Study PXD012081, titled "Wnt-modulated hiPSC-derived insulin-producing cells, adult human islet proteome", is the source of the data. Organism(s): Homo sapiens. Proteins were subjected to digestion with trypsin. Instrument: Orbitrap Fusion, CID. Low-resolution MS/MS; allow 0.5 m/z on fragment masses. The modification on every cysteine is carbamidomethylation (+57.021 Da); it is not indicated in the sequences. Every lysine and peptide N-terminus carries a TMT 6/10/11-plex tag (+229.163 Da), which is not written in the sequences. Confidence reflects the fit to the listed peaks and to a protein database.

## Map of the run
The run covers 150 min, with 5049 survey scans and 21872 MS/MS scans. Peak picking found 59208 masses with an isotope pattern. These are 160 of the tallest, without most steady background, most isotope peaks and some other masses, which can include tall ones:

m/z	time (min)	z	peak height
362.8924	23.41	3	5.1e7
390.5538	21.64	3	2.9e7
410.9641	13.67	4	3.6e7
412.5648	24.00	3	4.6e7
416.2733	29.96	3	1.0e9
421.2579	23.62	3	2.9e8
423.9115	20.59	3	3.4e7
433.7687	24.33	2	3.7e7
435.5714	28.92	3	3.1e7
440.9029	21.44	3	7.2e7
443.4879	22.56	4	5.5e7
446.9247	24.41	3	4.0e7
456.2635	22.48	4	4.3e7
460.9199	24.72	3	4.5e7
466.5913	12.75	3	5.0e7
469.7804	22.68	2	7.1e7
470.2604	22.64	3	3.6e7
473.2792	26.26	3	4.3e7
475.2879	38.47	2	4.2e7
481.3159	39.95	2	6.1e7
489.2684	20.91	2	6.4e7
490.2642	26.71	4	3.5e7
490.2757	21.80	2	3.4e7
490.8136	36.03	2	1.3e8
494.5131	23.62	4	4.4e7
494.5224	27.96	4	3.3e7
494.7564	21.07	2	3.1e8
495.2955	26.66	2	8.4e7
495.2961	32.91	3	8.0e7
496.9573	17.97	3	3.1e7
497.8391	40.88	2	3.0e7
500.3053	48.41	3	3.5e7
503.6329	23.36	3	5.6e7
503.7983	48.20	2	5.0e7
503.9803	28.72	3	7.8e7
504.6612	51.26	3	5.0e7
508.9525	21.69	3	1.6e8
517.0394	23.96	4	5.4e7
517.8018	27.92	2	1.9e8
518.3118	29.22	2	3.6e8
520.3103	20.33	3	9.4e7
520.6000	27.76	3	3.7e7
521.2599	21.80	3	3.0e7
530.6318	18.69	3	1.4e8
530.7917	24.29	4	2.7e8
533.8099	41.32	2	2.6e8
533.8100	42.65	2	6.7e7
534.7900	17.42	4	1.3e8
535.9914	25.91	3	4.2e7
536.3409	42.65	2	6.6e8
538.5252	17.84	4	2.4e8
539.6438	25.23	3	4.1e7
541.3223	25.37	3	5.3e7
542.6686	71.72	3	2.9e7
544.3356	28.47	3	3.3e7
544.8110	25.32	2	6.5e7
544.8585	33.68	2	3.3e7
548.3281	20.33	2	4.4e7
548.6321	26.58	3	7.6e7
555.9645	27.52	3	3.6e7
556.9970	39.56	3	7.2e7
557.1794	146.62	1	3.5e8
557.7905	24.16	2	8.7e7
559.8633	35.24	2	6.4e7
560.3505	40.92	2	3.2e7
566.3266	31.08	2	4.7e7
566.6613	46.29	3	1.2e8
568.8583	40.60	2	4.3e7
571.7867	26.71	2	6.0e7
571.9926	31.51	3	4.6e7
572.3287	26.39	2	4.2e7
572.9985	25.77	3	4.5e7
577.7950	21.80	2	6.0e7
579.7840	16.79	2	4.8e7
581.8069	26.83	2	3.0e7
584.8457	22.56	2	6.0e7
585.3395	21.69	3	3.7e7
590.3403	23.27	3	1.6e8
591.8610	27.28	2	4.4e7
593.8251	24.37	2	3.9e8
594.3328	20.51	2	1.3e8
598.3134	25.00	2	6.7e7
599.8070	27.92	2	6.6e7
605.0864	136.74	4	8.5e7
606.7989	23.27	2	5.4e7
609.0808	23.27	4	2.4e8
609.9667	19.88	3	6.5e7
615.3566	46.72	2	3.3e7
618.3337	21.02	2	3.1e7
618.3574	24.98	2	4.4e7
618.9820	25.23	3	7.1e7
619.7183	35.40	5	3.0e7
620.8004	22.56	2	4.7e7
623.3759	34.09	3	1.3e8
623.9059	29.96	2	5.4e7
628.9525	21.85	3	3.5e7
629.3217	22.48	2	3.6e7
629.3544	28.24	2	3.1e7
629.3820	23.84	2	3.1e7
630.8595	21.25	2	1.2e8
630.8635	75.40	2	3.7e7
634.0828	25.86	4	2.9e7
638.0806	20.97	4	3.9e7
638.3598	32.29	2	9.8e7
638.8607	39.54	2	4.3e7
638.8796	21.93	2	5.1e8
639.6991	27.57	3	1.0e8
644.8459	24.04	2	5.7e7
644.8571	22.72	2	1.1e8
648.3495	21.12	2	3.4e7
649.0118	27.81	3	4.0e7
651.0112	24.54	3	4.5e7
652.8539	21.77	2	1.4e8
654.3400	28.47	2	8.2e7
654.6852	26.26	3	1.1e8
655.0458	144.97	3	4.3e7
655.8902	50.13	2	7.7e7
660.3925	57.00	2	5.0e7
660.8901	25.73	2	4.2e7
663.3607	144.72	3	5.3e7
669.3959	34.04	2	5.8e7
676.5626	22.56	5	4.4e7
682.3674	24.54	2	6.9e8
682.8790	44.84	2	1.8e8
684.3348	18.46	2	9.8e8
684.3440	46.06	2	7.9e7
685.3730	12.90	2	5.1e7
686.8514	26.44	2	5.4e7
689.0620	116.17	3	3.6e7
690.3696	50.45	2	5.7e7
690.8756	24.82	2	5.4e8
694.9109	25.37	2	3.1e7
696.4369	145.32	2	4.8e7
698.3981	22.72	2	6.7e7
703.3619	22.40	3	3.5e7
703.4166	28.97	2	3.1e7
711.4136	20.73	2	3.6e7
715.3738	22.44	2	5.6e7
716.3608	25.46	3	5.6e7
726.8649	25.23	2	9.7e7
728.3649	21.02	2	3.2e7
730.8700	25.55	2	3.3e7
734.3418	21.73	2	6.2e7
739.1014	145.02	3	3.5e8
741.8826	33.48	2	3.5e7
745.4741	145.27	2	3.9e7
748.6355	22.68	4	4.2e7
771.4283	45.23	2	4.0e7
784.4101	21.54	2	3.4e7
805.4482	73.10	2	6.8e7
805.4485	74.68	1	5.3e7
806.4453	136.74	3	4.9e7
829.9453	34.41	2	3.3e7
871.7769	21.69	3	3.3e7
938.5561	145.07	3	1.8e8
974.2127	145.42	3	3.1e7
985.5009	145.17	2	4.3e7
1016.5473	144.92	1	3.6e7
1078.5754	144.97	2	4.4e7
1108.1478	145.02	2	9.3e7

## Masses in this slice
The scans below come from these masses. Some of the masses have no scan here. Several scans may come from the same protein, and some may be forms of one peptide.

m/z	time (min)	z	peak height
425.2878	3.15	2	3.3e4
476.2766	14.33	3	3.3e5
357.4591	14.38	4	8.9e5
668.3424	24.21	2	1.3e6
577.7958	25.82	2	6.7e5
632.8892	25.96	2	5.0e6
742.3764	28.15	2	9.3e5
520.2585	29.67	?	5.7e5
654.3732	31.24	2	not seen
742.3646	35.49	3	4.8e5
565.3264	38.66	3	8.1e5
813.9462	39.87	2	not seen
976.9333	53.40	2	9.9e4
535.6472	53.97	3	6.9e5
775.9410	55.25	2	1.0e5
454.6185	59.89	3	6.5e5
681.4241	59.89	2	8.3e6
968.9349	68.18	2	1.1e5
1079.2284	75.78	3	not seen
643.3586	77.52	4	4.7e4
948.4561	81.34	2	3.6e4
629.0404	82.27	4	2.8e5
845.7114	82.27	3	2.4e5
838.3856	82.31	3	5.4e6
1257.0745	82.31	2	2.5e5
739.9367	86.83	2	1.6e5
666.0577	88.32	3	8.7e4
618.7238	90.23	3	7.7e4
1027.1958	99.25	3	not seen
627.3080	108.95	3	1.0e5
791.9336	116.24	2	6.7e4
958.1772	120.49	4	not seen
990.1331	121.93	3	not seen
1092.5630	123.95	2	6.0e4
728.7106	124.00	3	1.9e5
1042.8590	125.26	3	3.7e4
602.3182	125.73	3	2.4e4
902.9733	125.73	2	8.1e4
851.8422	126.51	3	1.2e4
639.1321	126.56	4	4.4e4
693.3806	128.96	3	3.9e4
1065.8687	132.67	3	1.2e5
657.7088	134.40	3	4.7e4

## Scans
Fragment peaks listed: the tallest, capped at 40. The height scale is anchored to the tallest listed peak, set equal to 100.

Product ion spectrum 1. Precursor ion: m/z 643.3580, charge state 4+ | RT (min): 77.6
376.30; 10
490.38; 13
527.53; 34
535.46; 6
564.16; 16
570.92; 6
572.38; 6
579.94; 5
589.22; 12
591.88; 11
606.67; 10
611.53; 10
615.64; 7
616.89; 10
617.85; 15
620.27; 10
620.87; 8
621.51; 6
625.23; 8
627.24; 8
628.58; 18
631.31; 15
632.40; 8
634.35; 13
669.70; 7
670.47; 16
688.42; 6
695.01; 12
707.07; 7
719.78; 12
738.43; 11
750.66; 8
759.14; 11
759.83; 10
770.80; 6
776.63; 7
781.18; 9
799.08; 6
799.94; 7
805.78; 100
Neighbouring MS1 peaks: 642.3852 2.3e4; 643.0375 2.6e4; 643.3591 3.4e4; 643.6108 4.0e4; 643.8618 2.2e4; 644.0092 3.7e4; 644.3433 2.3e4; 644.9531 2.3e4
Assignment: GFKFDETEQALANERK (confidence 0.90)
Protein: Probable ATP-dependent RNA helicase DDX46 (DDX46, Q7L014)
Identified fragments: 376.30 -> y1; 527.53 -> b5²⁺; 579.94 -> y8²⁺; 591.88 -> b6²⁺; 695.01 -> y10²⁺; 759.83 -> y11²⁺

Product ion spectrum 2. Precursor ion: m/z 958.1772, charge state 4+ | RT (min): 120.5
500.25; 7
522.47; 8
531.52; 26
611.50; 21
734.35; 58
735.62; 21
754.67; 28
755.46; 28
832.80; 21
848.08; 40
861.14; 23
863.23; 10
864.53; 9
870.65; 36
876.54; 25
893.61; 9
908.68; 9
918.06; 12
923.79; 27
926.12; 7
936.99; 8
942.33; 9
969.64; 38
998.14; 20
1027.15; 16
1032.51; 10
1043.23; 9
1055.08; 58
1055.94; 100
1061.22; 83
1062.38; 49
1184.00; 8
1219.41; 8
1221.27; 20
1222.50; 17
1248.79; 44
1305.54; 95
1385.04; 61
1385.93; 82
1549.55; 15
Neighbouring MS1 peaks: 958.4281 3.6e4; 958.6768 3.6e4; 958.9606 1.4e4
Assignment: QECCCALKGEGWGDPCELCPTEPDEAFR (confidence 0.99)
Protein: Fibrillin-1 (FBN1, P35555)
Identified fragments: 531.52 -> y9²⁺; 734.35 -> y6; 754.67 -> b8²⁺; 848.08 -> b10²⁺; 861.14 -> y14²⁺; 863.23 -> y7; 876.54 -> b11²⁺; 893.61 -> y21³⁺; 918.06 -> y15²⁺; 969.64 -> b12²⁺; 998.14 -> b13²⁺; 1043.23 -> y9-H2O; 1055.08 -> b14²⁺; 1061.22 -> y9; 1062.38 -> y9 isotope; 1184.00 -> b16²⁺; 1221.27 -> y10; 1248.79 -> b17²⁺; 1305.54 -> b18²⁺; 1385.04 -> b19²⁺

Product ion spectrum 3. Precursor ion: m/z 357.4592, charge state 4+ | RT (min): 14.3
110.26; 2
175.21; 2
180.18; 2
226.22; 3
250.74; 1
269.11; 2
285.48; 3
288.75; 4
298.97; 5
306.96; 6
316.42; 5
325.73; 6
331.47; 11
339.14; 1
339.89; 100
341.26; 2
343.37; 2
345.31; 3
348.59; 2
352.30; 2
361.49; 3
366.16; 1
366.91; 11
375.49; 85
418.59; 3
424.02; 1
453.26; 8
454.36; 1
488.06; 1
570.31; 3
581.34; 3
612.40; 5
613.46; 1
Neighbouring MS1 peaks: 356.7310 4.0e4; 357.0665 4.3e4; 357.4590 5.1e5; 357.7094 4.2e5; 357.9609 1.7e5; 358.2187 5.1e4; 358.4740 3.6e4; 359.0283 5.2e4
Assignment: IIRHPQYDR (confidence 0.98)
Protein: Serine protease 1 (PRSS1, P07477)
Identified fragments: 175.21 -> y1; 306.96 -> b3²⁺; 339.89 -> y5²⁺; 375.49 -> b4²⁺; 453.26 -> y3; 454.36 -> y3 isotope; 581.34 -> y4; 612.40 -> b3; 613.46 -> b3 isotope

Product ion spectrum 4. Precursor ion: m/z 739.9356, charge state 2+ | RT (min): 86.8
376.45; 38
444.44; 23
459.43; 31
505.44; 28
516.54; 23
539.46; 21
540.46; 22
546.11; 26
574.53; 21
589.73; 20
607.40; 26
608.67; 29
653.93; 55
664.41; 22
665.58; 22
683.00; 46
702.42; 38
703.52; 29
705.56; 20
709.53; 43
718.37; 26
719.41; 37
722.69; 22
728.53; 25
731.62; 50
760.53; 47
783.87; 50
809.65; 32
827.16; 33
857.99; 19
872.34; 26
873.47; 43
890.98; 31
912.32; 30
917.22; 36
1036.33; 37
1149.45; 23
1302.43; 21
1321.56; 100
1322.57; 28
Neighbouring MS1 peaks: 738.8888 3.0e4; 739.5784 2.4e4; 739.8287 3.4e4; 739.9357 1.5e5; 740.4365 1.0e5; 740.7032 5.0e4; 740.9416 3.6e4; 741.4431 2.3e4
Assignment: TLYGIYYK (confidence 0.99)
Protein: Colipase (CLPS, P04118)
Identified fragments: 376.45 -> y1; 444.44 -> b2; 539.46 -> y2; 607.40 -> b3; 664.41 -> b4; 702.42 -> y3; 872.34 -> y5

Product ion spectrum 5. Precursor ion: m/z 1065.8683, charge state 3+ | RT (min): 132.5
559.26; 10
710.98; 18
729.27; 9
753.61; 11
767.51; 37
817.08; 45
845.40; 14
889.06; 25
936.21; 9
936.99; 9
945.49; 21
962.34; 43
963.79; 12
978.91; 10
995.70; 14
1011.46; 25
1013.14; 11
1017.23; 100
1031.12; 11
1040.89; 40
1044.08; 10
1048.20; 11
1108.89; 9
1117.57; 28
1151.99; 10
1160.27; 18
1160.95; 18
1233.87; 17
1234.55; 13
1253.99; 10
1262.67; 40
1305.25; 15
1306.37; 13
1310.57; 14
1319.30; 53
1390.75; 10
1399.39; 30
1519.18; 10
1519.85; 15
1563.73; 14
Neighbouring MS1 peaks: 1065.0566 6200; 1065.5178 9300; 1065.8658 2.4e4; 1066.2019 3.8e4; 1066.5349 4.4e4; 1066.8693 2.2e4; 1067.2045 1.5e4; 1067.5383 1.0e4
Assignment: GLTCEGDKTIVGSITNTNFGICHDAG (confidence 0.99)
Protein: Colipase (CLPS, P04118)
Identified fragments: 559.26 -> y5; 729.27 -> y7; 753.61 -> y14²⁺; 767.51 -> b10²⁺; 817.08 -> b11²⁺; 845.40 -> b12²⁺; 889.06 -> b13²⁺; 945.49 -> b14²⁺; 962.34 -> b7; 978.91 -> b23³⁺; 1017.23 -> b24³⁺; 1040.89 -> b25³⁺; 1044.08 -> b16-H2O²⁺; 1117.57 -> y19²⁺; 1151.99 -> b18-NH3²⁺ or b18-H2O²⁺; 1160.95 -> b18²⁺; 1233.87 -> b19²⁺; 1253.99 -> b20-NH3²⁺ or b20-H2O²⁺; 1262.67 -> b20²⁺; 1310.57 -> b21-NH3²⁺ or b21-H2O²⁺; 1319.30 -> b21²⁺; 1399.39 -> b22²⁺; 1563.73 -> y15

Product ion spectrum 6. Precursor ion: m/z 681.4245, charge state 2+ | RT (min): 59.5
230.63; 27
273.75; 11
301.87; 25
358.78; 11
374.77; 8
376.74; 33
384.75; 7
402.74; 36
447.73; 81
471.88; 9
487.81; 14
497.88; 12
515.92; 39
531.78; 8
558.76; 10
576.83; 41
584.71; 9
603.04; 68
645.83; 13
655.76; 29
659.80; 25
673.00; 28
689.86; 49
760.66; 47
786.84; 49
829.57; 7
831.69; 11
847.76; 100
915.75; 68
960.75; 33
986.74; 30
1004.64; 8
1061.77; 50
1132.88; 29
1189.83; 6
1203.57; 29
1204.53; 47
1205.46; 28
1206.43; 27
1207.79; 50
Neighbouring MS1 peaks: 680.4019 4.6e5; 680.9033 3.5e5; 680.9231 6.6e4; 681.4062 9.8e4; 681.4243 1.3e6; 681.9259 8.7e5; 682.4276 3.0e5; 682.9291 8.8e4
Assignment: ATISALEAK (confidence 0.90)
Protein: Myosin-10 (MYH10, P35580)
Identified fragments: 376.74 -> y1; 402.74 -> b2; 447.73 -> y2; 487.81 -> a3; 531.78 -> y8²⁺; 576.83 -> y3; 584.71 -> b4-H2O; 655.76 -> b5-H2O; 689.86 -> y4; 760.66 -> y5; 786.84 -> b6; 829.57 -> y6-H2O; 847.76 -> y6; 915.75 -> b7; 960.75 -> y7; 986.74 -> b8; 1061.77 -> y8

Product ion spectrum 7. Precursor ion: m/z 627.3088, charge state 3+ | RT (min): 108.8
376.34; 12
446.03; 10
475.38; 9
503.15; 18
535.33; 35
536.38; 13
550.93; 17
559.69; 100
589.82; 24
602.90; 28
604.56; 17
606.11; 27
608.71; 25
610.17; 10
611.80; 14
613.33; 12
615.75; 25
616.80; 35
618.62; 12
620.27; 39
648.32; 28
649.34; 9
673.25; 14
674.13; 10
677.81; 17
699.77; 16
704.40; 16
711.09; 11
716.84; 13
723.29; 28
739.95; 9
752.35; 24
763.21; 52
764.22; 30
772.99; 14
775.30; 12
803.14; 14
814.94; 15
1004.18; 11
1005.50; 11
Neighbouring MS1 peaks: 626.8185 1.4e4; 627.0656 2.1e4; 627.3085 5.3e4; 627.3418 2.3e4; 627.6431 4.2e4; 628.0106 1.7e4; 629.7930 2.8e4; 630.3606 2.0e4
Assignment: EMLTADNLDIDNMR (confidence 0.99)
Protein: Pseudouridylate synthase 7 homolog (PUS7, Q96PZ0)
Identified fragments: 503.15 -> b7²⁺; 535.33 -> y4; 536.38 -> y4 isotope; 559.69 -> b8²⁺; 616.80 -> b9²⁺; 648.32 -> y5; 649.34 -> y5 isotope; 673.25 -> b10²⁺; 704.40 -> b4; 763.21 -> y6; 764.22 -> y6 isotope; 775.30 -> b5

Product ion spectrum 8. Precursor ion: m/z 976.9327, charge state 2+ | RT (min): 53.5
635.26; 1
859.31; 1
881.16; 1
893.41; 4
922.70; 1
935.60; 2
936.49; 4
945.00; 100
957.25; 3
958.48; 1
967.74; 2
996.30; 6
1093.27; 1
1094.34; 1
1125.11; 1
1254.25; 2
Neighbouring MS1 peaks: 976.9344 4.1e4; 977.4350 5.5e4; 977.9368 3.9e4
Assignment: FCNTEDEETM[+15.9949]YLR (confidence 0.90)
Protein: STING ER exit protein (STEEP1, Q9H5V9)
Identified fragments: 957.25 -> y7; 967.74 -> parent-H2O²⁺; 996.30 -> b6

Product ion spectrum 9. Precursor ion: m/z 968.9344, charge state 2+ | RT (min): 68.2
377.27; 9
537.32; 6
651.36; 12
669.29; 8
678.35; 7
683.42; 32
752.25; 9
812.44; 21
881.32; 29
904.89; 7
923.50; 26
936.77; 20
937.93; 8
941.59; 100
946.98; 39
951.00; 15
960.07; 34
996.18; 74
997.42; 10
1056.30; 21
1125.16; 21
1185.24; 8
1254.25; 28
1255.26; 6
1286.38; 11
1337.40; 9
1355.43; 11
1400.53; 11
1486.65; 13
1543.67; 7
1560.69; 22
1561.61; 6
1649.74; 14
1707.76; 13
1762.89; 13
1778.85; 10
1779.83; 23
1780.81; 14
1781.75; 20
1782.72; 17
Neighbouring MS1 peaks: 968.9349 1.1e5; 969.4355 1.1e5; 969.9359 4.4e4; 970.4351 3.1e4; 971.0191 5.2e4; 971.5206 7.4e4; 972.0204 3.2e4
Assignment: FCNTEDEETMYLR (confidence 0.99)
Protein: STING ER exit protein (STEEP1, Q9H5V9)
Identified fragments: 377.27 -> b1; 537.32 -> b2; 651.36 -> b3; 683.42 -> y5; 752.25 -> b4; 812.44 -> y6; 881.32 -> b5; 923.50 -> y7-H2O; 941.59 -> y7; 960.07 -> parent-H2O²⁺; 996.18 -> b6; 1056.30 -> y8; 1286.38 -> y10; 1337.40 -> b9-H2O; 1355.43 -> b9; 1400.53 -> y11; 1486.65 -> b10; 1543.67 -> y12-NH3; 1560.69 -> y12; 1561.61 -> y12 isotope; 1649.74 -> b11; 1762.89 -> b12

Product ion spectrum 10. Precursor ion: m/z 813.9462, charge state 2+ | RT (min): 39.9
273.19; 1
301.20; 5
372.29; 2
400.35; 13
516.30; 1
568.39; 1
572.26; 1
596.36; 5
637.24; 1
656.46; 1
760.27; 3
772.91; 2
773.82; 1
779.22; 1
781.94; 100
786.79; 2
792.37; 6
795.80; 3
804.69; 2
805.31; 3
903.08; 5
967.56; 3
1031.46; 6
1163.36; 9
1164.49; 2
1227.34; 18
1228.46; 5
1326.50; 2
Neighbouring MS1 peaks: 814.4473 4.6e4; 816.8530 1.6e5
Assignment: AVPVPNM[+15.9949]TPSGVGR (confidence 0.90)
Protein: Pyridoxal-dependent decarboxylase domain-containing protein 1 (PDXDC1, Q6P996)
Identified fragments: 273.19 -> a1; 301.20 -> b1; 372.29 -> a2; 400.35 -> b2; 568.39 -> a4; 572.26 -> y6; 596.36 -> b4; 1031.46 -> y10; 1227.34 -> y12; 1228.46 -> y12 isotope

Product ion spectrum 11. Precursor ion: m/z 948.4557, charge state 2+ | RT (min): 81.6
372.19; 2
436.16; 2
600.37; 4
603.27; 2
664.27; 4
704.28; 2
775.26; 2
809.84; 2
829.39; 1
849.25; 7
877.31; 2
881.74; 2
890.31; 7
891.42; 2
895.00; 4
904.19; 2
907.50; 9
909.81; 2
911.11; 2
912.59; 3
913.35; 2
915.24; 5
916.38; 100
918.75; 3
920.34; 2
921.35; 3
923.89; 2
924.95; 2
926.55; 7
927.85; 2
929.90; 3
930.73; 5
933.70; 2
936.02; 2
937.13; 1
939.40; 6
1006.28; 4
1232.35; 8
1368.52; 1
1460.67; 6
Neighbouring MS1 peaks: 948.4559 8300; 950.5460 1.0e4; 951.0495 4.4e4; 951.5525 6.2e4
Assignment: EMLTADNLDIDNM[+15.9949]R (confidence 0.90)
Protein: Pseudouridylate synthase 7 homolog (PUS7, Q96PZ0)
Identified fragments: 436.16 -> y3; 603.27 -> b3; 664.27 -> y5; 890.31 -> b6; 891.42 -> b6 isotope; 939.40 -> parent-H2O²⁺; 1006.28 -> y8; 1232.35 -> b9; 1460.67 -> b11

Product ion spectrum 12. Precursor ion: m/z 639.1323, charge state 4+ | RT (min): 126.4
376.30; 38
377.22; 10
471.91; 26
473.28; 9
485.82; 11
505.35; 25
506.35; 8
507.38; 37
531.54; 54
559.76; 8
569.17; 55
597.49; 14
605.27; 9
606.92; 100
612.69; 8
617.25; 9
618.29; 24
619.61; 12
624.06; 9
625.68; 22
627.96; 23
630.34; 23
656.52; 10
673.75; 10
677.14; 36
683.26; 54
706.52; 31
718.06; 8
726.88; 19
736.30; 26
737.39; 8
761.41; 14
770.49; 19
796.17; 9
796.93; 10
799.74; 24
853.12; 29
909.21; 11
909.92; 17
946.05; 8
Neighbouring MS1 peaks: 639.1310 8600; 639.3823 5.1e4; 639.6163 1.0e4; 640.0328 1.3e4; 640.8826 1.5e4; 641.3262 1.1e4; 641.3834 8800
Assignment: RQTVLDKYELLTQMK (confidence 0.99)
Protein: Vacuolar protein sorting-associated protein 37A (VPS37A, Q8NEZ2)
Identified fragments: 376.30 -> y1; 377.22 -> y1 isotope; 471.91 -> b6²⁺; 507.38 -> y2; 531.54 -> b9³⁺; 569.17 -> b10³⁺; 606.92 -> b11³⁺; 618.29 -> y3-NH3; 627.96 -> y8²⁺; 683.26 -> b13³⁺; 736.30 -> y4; 737.39 -> y4 isotope; 796.93 -> b9²⁺; 853.12 -> b10²⁺; 909.92 -> b11²⁺

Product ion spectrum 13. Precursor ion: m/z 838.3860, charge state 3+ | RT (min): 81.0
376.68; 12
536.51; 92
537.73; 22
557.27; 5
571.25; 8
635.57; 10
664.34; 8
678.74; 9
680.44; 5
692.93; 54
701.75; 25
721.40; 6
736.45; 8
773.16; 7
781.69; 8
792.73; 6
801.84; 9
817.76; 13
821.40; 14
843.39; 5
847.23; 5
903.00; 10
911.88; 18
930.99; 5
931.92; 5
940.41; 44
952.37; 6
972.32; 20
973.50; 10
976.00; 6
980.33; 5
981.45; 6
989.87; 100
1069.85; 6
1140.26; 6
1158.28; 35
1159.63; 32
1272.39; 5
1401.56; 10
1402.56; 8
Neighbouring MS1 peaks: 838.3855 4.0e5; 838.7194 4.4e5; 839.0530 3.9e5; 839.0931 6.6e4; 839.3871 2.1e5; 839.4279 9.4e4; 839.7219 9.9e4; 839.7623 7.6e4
Assignment: TYADYESVNECMEGVCK (confidence 0.99)
Protein: Enhancer of rudimentary homolog (ERH, P84090)
Identified fragments: 536.51 -> y2; 571.25 -> b8-H2O²⁺ or b8-NH3²⁺; 635.57 -> y3; 678.74 -> y9²⁺; 680.44 -> b4; 701.75 -> b10²⁺; 781.69 -> b11²⁺; 821.40 -> y5; 843.39 -> b5; 911.88 -> b13²⁺; 930.99 -> b14-H2O²⁺; 952.37 -> y6; 972.32 -> b6; 973.50 -> b6 isotope; 980.33 -> b15-H2O²⁺; 989.87 -> b15²⁺; 1158.28 -> b8; 1272.39 -> b9; 1401.56 -> b10; 1402.56 -> b10 isotope

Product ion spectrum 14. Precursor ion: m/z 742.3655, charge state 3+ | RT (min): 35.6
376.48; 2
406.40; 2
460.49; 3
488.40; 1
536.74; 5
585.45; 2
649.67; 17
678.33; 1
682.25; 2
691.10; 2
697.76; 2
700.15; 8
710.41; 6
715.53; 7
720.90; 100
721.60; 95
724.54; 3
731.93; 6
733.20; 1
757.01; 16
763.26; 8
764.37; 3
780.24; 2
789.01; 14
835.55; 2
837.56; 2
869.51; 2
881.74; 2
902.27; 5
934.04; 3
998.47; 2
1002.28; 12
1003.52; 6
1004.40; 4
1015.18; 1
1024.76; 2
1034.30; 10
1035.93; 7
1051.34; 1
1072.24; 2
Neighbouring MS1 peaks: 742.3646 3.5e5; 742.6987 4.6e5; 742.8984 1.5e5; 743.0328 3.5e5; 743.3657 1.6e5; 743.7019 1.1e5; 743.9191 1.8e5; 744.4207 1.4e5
Assignment: EECDRLGPGM[+15.9949]ADICK (confidence 0.99)
Protein: Prosaposin (PSAP, P07602)
Identified fragments: 649.67 -> y3; 763.26 -> b4; 789.01 -> b12²⁺; 835.55 -> y5; 934.04 -> y14²⁺

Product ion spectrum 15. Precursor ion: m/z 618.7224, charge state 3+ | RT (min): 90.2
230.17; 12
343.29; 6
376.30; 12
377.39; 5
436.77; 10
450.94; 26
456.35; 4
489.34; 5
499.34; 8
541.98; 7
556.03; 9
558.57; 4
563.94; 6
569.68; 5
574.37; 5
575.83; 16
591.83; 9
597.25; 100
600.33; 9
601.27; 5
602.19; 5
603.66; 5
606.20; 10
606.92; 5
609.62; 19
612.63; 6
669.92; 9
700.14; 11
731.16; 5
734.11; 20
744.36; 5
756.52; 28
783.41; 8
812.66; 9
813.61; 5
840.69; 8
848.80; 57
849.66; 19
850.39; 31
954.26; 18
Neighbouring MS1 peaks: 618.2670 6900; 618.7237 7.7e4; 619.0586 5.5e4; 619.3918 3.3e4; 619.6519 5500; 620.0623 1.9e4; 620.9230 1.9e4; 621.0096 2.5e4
Assignment: ILSKPIEVQVGGR (confidence 0.99)
Protein: Probable ATP-dependent RNA helicase DDX46 (DDX46, Q7L014)
Identified fragments: 343.29 -> b1; 450.94 -> b4²⁺; 456.35 -> b2; 556.03 -> b6²⁺; 669.92 -> b8²⁺; 700.14 -> y11²⁺; 734.11 -> b9²⁺; 744.36 -> y7; 756.52 -> y12²⁺; 783.41 -> b10²⁺; 840.69 -> b12²⁺

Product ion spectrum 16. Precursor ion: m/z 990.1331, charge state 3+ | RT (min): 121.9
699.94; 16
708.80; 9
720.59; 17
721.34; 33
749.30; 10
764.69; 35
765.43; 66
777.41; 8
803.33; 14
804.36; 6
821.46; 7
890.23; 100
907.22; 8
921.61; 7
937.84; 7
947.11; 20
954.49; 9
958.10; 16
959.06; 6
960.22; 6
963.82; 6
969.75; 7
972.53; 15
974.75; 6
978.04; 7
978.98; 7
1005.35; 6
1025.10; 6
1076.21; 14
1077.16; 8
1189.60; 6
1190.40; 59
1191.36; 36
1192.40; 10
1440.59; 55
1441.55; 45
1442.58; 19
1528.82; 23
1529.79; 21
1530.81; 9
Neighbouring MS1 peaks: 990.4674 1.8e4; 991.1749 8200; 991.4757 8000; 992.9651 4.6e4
Assignment: TVNCVSWNPQIPSMM[+15.9949]ASASDDGTVR (confidence 0.50); else TVNCVSWNPQIPSM[+15.9949]MASASDDGTVR (confidence 0.40)
Protein: WD repeat-containing protein 26 (WDR26, Q9H7D7)
Identified fragments, assuming the first: 720.59 -> y14²⁺; 749.30 -> y7; 777.41 -> y15²⁺; 803.33 -> b5; 890.23 -> b6 or y17²⁺; 907.22 -> y9; 937.84 -> y18-H2O²⁺; 947.11 -> y18²⁺; 1076.21 -> b7; 1077.16 -> b7 isotope; 1190.40 -> b8; 1191.36 -> b8 isotope; 1440.59 -> y14; 1441.55 -> y14 isotope; 1528.82 -> b11; 1529.79 -> b11 isotope

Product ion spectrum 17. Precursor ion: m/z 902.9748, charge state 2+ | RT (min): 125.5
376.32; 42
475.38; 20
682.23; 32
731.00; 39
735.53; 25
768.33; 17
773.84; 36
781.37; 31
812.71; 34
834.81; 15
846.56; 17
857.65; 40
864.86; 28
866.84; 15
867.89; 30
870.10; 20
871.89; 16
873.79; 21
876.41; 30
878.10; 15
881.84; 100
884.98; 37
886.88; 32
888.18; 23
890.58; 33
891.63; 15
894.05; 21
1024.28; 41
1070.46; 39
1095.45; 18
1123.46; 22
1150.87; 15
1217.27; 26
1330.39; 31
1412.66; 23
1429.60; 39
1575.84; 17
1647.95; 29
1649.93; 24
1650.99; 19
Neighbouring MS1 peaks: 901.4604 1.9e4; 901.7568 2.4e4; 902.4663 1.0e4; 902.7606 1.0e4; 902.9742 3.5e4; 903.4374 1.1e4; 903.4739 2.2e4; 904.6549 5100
Assignment: YCEVCEFLVK (confidence 0.99)
Protein: Prosaposin (PSAP, P07602)
Identified fragments: 376.32 -> y1; 475.38 -> y2; 682.23 -> b3; 735.53 -> y4; 781.37 -> b4; 846.56 -> y5-H2O; 894.05 -> parent-H2O²⁺; 1024.28 -> y6; 1070.46 -> b6; 1123.46 -> y7; 1217.27 -> b7; 1330.39 -> b8; 1412.66 -> y9; 1429.60 -> b9

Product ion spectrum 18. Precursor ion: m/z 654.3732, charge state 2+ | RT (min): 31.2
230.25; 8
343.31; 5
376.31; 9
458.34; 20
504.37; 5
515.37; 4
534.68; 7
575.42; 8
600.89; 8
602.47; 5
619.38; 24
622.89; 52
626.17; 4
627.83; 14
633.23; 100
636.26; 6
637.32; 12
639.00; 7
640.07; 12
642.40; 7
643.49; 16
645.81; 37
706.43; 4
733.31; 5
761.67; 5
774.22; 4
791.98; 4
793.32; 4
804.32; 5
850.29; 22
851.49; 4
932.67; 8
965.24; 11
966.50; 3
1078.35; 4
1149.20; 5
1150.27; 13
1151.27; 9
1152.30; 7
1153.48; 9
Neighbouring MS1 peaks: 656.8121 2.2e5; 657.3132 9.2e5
Assignment: LDGSMAQK (confidence 0.99)
Protein: Helicase-like transcription factor (HLTF, Q14527)
Identified fragments: 343.31 -> b1; 376.31 -> y1; 458.34 -> b2; 504.37 -> y2; 515.37 -> b3; 575.42 -> y3; 602.47 -> b4; 645.81 -> parent-H2O²⁺; 706.43 -> y4; 733.31 -> b5; 793.32 -> y5; 804.32 -> b6; 850.29 -> y6; 851.49 -> y6 isotope; 932.67 -> b7; 965.24 -> y7

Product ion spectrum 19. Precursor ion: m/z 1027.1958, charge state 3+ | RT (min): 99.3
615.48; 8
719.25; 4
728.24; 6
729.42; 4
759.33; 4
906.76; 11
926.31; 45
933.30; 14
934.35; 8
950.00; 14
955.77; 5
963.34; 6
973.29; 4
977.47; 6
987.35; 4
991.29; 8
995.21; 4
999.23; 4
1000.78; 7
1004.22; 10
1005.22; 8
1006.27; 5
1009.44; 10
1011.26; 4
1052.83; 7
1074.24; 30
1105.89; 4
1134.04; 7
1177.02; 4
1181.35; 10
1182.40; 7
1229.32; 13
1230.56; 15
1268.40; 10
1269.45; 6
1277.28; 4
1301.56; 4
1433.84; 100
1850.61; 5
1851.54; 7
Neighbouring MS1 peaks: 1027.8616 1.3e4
Assignment: VASGPSPGEGISPQSAQAPQAPGDNHVVPV (confidence 0.90)
Protein: Major vault protein (MVP, Q14764)
Identified fragments: 728.24 -> b6; 729.42 -> b6 isotope; 906.76 -> y18²⁺; 926.31 -> b18²⁺; 933.30 -> y9; 934.35 -> y9 isotope; 950.00 -> y19²⁺; 987.35 -> y10-NH3; 1004.22 -> y10; 1005.22 -> y10 isotope; 1011.26 -> b9; 1074.24 -> b21²⁺; 1181.35 -> b11; 1182.40 -> b11 isotope; 1229.32 -> y12; 1268.40 -> b12 or y26²⁺; 1850.61 -> b18; 1851.54 -> b18 isotope

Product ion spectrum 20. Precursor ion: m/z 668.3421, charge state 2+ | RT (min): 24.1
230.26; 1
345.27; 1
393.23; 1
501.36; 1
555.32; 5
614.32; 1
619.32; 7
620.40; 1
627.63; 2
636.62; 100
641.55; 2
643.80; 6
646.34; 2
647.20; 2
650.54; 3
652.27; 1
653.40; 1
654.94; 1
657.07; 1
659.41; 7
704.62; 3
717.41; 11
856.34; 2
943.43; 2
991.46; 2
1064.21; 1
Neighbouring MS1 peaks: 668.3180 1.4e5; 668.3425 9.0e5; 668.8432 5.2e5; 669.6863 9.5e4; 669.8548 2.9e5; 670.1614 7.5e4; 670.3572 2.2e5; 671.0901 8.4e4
Assignment: N[+0.9840]GVTDLSM[+15.9949]PR (confidence 0.50); else anything else (confidence 0.50)
Protein: ADP-ribose glycohydrolase OARD1 (OARD1, Q9Y530), if the peptide is right
Identified fragments: 345.27 -> b1; 619.32 -> y5; 620.40 -> y5 isotope; 659.41 -> parent-H2O²⁺; 717.41 -> b5

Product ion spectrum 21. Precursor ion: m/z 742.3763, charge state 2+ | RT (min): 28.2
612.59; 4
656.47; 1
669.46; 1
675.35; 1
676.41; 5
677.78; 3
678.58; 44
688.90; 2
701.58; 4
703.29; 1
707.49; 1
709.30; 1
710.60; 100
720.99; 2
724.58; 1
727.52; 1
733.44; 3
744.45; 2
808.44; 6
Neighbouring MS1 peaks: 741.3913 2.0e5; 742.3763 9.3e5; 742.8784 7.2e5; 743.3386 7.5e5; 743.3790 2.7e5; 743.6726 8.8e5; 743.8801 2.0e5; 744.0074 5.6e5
Assignment: AM[+15.9949]LDQLM[+15.9949]GTSR (confidence 0.60); else anything else (confidence 0.40)
Protein: Putative RNA-binding protein Luc7-like 2 (LUC7L2, Q9Y383), if the peptide is right
Identified fragments: 676.41 -> b4; 733.44 -> parent-H2O²⁺; 808.44 -> y7

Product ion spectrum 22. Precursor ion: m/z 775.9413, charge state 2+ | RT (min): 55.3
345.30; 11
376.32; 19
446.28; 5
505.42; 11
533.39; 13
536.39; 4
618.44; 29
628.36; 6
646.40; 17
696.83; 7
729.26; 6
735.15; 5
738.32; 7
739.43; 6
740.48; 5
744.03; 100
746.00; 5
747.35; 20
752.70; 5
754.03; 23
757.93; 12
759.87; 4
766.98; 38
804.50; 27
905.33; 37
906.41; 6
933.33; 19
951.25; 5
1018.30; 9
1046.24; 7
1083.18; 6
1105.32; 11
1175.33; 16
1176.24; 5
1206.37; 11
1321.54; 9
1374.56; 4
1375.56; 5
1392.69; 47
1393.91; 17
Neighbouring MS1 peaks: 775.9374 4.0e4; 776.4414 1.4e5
Assignment: DTSITGELEK (confidence 0.99)
Protein: Myosin-11 (MYH11, P35749)
Identified fragments: 345.30 -> b1; 376.32 -> y1; 446.28 -> b2; 505.42 -> y2 or a3; 533.39 -> b3; 618.44 -> y3; 628.36 -> b4-H2O; 646.40 -> b4; 747.35 -> y4 or b5; 766.98 -> parent-H2O²⁺; 804.50 -> y5 or b6; 905.33 -> y6; 906.41 -> y6 isotope; 933.33 -> b7; 1018.30 -> y7; 1105.32 -> y8; 1175.33 -> b9; 1176.24 -> b9 isotope; 1206.37 -> y9

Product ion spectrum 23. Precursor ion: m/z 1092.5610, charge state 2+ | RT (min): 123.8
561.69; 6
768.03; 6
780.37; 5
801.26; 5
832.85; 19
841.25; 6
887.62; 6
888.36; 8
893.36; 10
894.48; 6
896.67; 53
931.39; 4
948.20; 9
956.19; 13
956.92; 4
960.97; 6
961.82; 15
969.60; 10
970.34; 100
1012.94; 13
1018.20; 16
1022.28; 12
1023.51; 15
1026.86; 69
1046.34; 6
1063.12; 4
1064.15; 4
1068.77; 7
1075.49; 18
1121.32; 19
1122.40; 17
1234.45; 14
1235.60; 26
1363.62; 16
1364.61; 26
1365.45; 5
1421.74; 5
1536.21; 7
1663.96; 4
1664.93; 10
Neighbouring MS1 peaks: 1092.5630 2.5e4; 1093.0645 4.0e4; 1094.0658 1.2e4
Assignment: LGEHNIEVLEGNEQFIN (confidence 0.99)
Protein: Serine protease 1 (PRSS1, P07477) (or a close relative)
Identified fragments: 780.37 -> b5; 893.36 -> b6; 894.48 -> b6 isotope; 896.67 -> b14²⁺; 970.34 -> b15²⁺; 1022.28 -> b7; 1026.86 -> b16²⁺; 1046.34 -> y9-NH3; 1063.12 -> y9; 1121.32 -> b8; 1234.45 -> b9; 1363.62 -> b10

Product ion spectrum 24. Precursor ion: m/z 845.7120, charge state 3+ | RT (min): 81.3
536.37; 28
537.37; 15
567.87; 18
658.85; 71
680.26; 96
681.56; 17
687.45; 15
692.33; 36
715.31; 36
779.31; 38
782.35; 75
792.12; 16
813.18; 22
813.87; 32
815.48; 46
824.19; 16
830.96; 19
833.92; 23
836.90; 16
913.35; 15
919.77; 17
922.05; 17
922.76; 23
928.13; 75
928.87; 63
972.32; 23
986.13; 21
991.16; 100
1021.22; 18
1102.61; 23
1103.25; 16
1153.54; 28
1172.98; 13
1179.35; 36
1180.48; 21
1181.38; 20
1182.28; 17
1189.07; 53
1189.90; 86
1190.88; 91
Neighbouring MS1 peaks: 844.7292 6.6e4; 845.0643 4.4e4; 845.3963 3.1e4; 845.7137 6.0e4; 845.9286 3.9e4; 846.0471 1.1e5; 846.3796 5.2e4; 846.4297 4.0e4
Assignment: TYADYESVNECMEGVCK, carrying a sodium ion in place of a proton (+21.982 Da) at an undetermined site (confidence 0.40); else anything else (confidence 0.60)
Protein: Enhancer of rudimentary homolog (ERH, P84090), if the peptide is right
Identified fragments: 536.37 -> y2; 680.26 -> b4; 692.33 -> y4; 782.35 -> y11²⁺; 792.12 -> b11²⁺; 913.35 -> b13-H2O²⁺; 922.76 -> b13²⁺; 928.13 -> y13²⁺; 972.32 -> b6; 986.13 -> y14²⁺; 1021.22 -> y15²⁺; 1103.25 -> y16²⁺

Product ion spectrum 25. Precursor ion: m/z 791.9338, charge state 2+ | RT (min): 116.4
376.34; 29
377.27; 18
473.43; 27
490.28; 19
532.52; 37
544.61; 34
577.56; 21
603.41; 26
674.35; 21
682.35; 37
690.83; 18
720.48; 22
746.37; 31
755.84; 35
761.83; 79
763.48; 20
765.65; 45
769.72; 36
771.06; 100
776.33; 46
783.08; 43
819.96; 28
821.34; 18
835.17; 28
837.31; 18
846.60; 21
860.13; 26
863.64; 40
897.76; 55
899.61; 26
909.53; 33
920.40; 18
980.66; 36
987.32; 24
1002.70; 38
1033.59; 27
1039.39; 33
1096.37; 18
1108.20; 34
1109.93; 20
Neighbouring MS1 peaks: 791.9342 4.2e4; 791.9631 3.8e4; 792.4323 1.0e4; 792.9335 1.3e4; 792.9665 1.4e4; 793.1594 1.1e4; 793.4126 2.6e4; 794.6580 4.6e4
Assignment: AWFQTPYATIR (confidence 0.65); else anything else (confidence 0.35)
Protein: Chromodomain Y-like protein 2 (CDYL2, Q8N8U2), if the peptide is right
Identified fragments: 720.48 -> y6; 783.08 -> parent-H2O²⁺; 821.34 -> y7; 863.64 -> b5; 1096.37 -> y9

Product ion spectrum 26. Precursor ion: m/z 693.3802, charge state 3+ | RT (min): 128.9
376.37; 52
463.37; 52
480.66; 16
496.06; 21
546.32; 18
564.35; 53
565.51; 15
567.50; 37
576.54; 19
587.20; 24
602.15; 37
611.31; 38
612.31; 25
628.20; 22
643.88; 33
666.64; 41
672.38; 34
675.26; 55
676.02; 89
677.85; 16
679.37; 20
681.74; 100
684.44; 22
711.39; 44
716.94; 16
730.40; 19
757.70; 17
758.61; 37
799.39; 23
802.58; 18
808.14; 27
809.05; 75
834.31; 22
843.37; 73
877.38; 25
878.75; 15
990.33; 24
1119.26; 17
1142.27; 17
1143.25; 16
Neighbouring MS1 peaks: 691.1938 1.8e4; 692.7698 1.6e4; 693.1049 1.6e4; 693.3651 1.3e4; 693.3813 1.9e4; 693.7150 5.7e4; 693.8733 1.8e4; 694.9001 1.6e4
Assignment: LTSQAFIETM[+15.9949]FTSK (confidence 0.99)
Protein: Xaa-Pro aminopeptidase 3 (XPNPEP3, Q9NQH7)
Identified fragments: 376.37 -> y1; 463.37 -> y2; 496.06 -> b7²⁺; 546.32 -> y3-H2O; 564.35 -> y3; 565.51 -> y3 isotope; 602.15 -> b9-H2O²⁺; 611.31 -> b9²⁺; 675.26 -> y9²⁺ or b10-H2O²⁺; 684.44 -> b10²⁺; 711.39 -> y4; 730.40 -> b5; 757.70 -> b11²⁺; 799.39 -> b12-H2O²⁺; 877.38 -> b6

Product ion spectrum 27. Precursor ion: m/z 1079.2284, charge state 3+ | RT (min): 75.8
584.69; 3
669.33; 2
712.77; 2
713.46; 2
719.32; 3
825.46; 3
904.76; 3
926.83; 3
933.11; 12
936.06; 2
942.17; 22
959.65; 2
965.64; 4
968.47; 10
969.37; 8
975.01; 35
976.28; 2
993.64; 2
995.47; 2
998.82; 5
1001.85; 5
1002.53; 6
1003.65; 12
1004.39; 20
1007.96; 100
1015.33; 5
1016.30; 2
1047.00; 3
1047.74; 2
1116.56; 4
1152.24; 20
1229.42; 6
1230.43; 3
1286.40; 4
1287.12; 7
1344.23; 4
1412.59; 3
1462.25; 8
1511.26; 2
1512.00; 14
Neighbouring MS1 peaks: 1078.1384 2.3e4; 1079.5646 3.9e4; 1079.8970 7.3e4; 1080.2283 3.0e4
Relative to scan 19, this peptide measures about 156.10 Da heavier. Shared peaks include that scan's y9, y10 and y12. Moved by the same mass, divided by the ion's charge: that scan's b21²⁺ to 1152.24 (b22²⁺ here).
Assignment: RVASGPSPGEGISPQSAQAPQAPGDNHVVPV (confidence 0.90)
Protein: Major vault protein (MVP, Q14764)
Identified fragments: 669.33 -> b12²⁺; 825.46 -> b15²⁺; 933.11 -> y9; 942.17 -> b27³⁺; 968.47 -> b18²⁺; 975.01 -> b28³⁺; 1003.65 -> b19²⁺; 1004.39 -> y10; 1007.96 -> b29³⁺; 1116.56 -> b21²⁺; 1152.24 -> b22²⁺; 1229.42 -> y12; 1230.43 -> y12 isotope; 1286.40 -> b25²⁺

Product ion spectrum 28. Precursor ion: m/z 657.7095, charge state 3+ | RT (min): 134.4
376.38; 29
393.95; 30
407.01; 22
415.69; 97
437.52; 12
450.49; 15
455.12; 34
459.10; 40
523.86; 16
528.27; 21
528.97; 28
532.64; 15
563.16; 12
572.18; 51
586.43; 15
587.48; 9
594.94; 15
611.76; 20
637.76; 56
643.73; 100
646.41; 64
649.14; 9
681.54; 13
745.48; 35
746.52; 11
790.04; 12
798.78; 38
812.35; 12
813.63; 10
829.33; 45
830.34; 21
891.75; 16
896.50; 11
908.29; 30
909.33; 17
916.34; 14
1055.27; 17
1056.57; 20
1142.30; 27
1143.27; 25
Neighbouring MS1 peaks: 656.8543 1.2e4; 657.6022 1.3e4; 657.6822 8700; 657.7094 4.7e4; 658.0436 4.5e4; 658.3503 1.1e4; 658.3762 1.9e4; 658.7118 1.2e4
Assignment: TGKYRASDEEK (confidence 0.90)
Protein: Haloacid dehalogenase-like hydrolase domain-containing protein 2 (HDHD2, Q9H0R4)
Identified fragments: 376.38 -> y1; 455.12 -> b4²⁺; 528.97 -> y9³⁺; 611.76 -> b7²⁺; 745.48 -> b3; 746.52 -> b3 isotope; 798.78 -> b10²⁺

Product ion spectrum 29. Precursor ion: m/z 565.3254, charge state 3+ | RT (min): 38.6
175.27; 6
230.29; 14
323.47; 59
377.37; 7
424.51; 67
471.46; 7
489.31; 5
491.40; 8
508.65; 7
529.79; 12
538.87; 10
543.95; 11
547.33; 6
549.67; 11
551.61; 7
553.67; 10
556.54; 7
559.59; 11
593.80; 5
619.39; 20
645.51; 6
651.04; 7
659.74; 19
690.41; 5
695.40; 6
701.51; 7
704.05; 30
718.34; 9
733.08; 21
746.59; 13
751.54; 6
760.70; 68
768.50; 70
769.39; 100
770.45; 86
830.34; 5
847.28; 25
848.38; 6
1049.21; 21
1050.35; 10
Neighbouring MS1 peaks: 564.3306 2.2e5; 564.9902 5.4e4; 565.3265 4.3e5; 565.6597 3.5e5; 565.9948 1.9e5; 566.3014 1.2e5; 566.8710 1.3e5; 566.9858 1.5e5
Assignment: FNQVESDKLR (confidence 0.99)
Protein: Polypeptide N-acetylgalactosaminyltransferase 2 (GALNT2, Q10471)
Identified fragments: 175.27 -> y1; 323.47 -> y3²⁺; 377.37 -> b1; 424.51 -> y5²⁺ or b5²⁺; 491.40 -> b2; 529.79 -> y7-NH3²⁺ or y7-H2O²⁺; 559.59 -> parent-H2O³⁺; 619.39 -> b3; 645.51 -> y3; 659.74 -> y9²⁺; 690.41 -> a4; 704.05 -> b8²⁺; 718.34 -> b4; 751.54 -> b9-H2O²⁺; 760.70 -> b9²⁺ or y4; 847.28 -> b5 or y5; 1049.21 -> b7; 1050.35 -> b7 isotope

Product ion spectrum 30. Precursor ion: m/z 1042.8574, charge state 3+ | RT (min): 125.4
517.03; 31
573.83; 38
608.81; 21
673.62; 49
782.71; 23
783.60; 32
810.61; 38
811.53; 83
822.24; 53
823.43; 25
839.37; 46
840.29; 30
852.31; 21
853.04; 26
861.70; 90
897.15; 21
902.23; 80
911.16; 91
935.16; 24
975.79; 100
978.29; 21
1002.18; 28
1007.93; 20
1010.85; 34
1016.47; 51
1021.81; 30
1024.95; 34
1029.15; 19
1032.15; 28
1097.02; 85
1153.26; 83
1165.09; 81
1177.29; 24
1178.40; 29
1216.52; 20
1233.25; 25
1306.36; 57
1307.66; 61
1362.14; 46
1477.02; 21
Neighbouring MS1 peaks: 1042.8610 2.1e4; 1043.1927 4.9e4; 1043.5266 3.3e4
Assignment: KVQAFLAECDTVEQNICQETER (confidence 0.99)
Protein: BAG family molecular chaperone regulator 1 (BAG1, Q99933)
Identified fragments: 517.03 -> b5²⁺; 608.81 -> b7²⁺; 673.62 -> b8²⁺; 811.53 -> y13²⁺; 822.24 -> y6; 823.43 -> y6 isotope; 861.70 -> b11²⁺; 902.23 -> b12-H2O²⁺; 911.16 -> b12²⁺; 935.16 -> y7; 975.79 -> b13²⁺; 1097.02 -> b15²⁺; 1153.26 -> b16²⁺; 1177.29 -> y9; 1233.25 -> b17²⁺; 1306.36 -> y10; 1362.14 -> b19²⁺; 1477.02 -> b21²⁺

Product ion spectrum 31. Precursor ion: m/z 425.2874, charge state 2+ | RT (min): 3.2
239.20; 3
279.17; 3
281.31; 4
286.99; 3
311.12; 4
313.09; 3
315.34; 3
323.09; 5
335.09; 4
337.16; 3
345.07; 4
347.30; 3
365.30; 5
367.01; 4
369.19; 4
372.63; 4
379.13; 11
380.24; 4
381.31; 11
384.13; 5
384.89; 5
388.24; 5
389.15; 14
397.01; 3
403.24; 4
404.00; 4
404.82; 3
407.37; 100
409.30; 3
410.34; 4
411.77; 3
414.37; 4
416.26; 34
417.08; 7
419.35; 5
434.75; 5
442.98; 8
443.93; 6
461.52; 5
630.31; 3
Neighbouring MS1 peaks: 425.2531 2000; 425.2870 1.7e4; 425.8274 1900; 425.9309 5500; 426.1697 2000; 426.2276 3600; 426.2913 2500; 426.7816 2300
Assignment: no confident match

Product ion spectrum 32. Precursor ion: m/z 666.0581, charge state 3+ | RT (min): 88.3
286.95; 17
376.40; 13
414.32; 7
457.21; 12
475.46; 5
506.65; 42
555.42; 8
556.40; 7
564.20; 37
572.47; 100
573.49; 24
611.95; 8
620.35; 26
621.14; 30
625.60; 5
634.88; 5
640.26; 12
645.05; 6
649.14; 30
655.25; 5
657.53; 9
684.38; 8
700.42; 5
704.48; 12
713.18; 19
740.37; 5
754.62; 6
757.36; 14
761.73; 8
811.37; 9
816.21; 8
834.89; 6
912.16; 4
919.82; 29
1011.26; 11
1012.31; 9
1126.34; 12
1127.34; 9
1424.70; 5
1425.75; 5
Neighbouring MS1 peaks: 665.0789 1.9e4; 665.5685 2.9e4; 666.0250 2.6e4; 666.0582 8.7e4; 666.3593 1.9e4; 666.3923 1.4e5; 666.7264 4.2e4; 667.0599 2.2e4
Assignment: INVQNNVDLGQPVK (confidence 0.99)
Protein: Nucleolus and neural progenitor protein (NEPRO, Q6NW34)
Identified fragments: 286.95 -> y3²⁺; 376.40 -> y1; 457.21 -> b2; 475.46 -> y2; 506.65 -> b7²⁺; 564.20 -> b8²⁺; 572.47 -> y3; 573.49 -> y3 isotope; 620.35 -> b9²⁺; 640.26 -> b10-H2O²⁺ or b10-NH3²⁺; 649.14 -> b10²⁺; 684.38 -> b4; 700.42 -> y4; 713.18 -> b11²⁺; 740.37 -> y5-NH3; 757.36 -> y5; 811.37 -> b13²⁺; 1011.26 -> b7; 1012.31 -> b7 isotope; 1126.34 -> b8; 1127.34 -> b8 isotope; 1424.70 -> b11; 1425.75 -> b11 isotope

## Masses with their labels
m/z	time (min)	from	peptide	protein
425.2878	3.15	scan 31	unknown	-
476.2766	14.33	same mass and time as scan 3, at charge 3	IIRHPQYDR	PRSS1
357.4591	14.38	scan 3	IIRHPQYDR	PRSS1
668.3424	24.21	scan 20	N[+0.9840]GVTDLSM[+15.9949]PR (only a guess)	OARD1, if the peptide is right
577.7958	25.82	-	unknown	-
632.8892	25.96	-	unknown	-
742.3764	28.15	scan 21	AM[+15.9949]LDQLM[+15.9949]GTSR (uncertain)	LUC7L2, if the peptide is right
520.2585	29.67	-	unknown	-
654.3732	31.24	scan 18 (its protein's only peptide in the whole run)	LDGSMAQK	HLTF (rests on one peptide)
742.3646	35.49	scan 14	EECDRLGPGM[+15.9949]ADICK	PSAP
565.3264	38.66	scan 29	FNQVESDKLR	GALNT2
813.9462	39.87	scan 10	AVPVPNM[+15.9949]TPSGVGR	PDXDC1
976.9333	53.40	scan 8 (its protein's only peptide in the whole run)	FCNTEDEETM[+15.9949]YLR	STEEP1 (rests on one peptide)
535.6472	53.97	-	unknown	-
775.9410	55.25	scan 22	DTSITGELEK	MYH11
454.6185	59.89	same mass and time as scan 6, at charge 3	ATISALEAK	MYH10
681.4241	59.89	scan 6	ATISALEAK	MYH10
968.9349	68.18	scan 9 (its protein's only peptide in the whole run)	FCNTEDEETMYLR	STEEP1 (rests on one peptide)
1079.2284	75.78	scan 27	RVASGPSPGEGISPQSAQAPQAPGDNHVVPV	MVP
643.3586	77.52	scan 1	GFKFDETEQALANERK	DDX46
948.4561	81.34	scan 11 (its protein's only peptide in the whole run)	EMLTADNLDIDNM[+15.9949]R	PUS7 (rests on one peptide)
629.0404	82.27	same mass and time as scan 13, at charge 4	TYADYESVNECMEGVCK	ERH
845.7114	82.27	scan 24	TYADYESVNECMEGVCK with a sodium ion in place of a proton (+21.982 Da); the site is not settled (only a guess)	ERH, if the peptide is right
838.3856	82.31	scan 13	TYADYESVNECMEGVCK	ERH
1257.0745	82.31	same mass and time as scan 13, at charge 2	TYADYESVNECMEGVCK	ERH
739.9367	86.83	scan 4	TLYGIYYK	CLPS
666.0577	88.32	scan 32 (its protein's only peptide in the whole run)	INVQNNVDLGQPVK	NEPRO (rests on one peptide)
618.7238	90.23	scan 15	ILSKPIEVQVGGR	DDX46
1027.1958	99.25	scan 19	VASGPSPGEGISPQSAQAPQAPGDNHVVPV	MVP
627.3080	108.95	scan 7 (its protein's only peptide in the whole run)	EMLTADNLDIDNMR	PUS7 (rests on one peptide)
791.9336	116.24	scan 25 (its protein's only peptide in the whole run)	AWFQTPYATIR (uncertain)	CDYL2, if the peptide is right (rests on one peptide)
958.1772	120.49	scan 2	QECCCALKGEGWGDPCELCPTEPDEAFR	FBN1
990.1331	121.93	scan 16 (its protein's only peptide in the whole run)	TVNCVSWNPQIPSMM[+15.9949]ASASDDGTVR (site uncertain)	WDR26 (rests on one peptide)
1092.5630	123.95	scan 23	LGEHNIEVLEGNEQFIN	PRSS1 (or a close relative)
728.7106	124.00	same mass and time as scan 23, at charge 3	LGEHNIEVLEGNEQFIN	PRSS1 (or a close relative)
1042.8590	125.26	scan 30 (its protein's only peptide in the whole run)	KVQAFLAECDTVEQNICQETER	BAG1 (rests on one peptide)
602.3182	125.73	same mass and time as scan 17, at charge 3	YCEVCEFLVK	PSAP
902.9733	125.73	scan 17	YCEVCEFLVK	PSAP
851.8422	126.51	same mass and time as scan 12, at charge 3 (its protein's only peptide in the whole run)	RQTVLDKYELLTQMK	VPS37A (rests on one peptide)
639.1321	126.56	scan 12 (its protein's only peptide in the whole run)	RQTVLDKYELLTQMK	VPS37A (rests on one peptide)
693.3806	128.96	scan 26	LTSQAFIETM[+15.9949]FTSK	XPNPEP3
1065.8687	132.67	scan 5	GLTCEGDKTIVGSITNTNFGICHDAG	CLPS
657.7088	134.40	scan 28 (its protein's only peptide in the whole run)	TGKYRASDEEK	HDHD2 (rests on one peptide)

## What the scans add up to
- Scans 1 and 15: 2 peptides of Probable ATP-dependent RNA helicase DDX46 (DDX46, Q7L014). These scans cover residues 574-586 and 777-792 of its 1031 residues.
- Scans 3 and 23: 2 peptides of Serine protease 1 (PRSS1, P07477). These scans cover residues 73-89 and 93-101 of its 247 residues. 1 of the peptides could also come from a close relative.
- Scans 4 and 5: 2 peptides of Colipase (CLPS, P04118). These scans cover residues 70-77 and 83-108 of its 112 residues.
- Scans 14 and 17: 2 peptides of Prosaposin (PSAP, P07602). These scans cover residues 228-242 and 314-323 of its 524 residues.
- Scans 19 and 27: 2 peptides of Major vault protein (MVP, Q14764). These scans cover residues 861-891 of its 893 residues.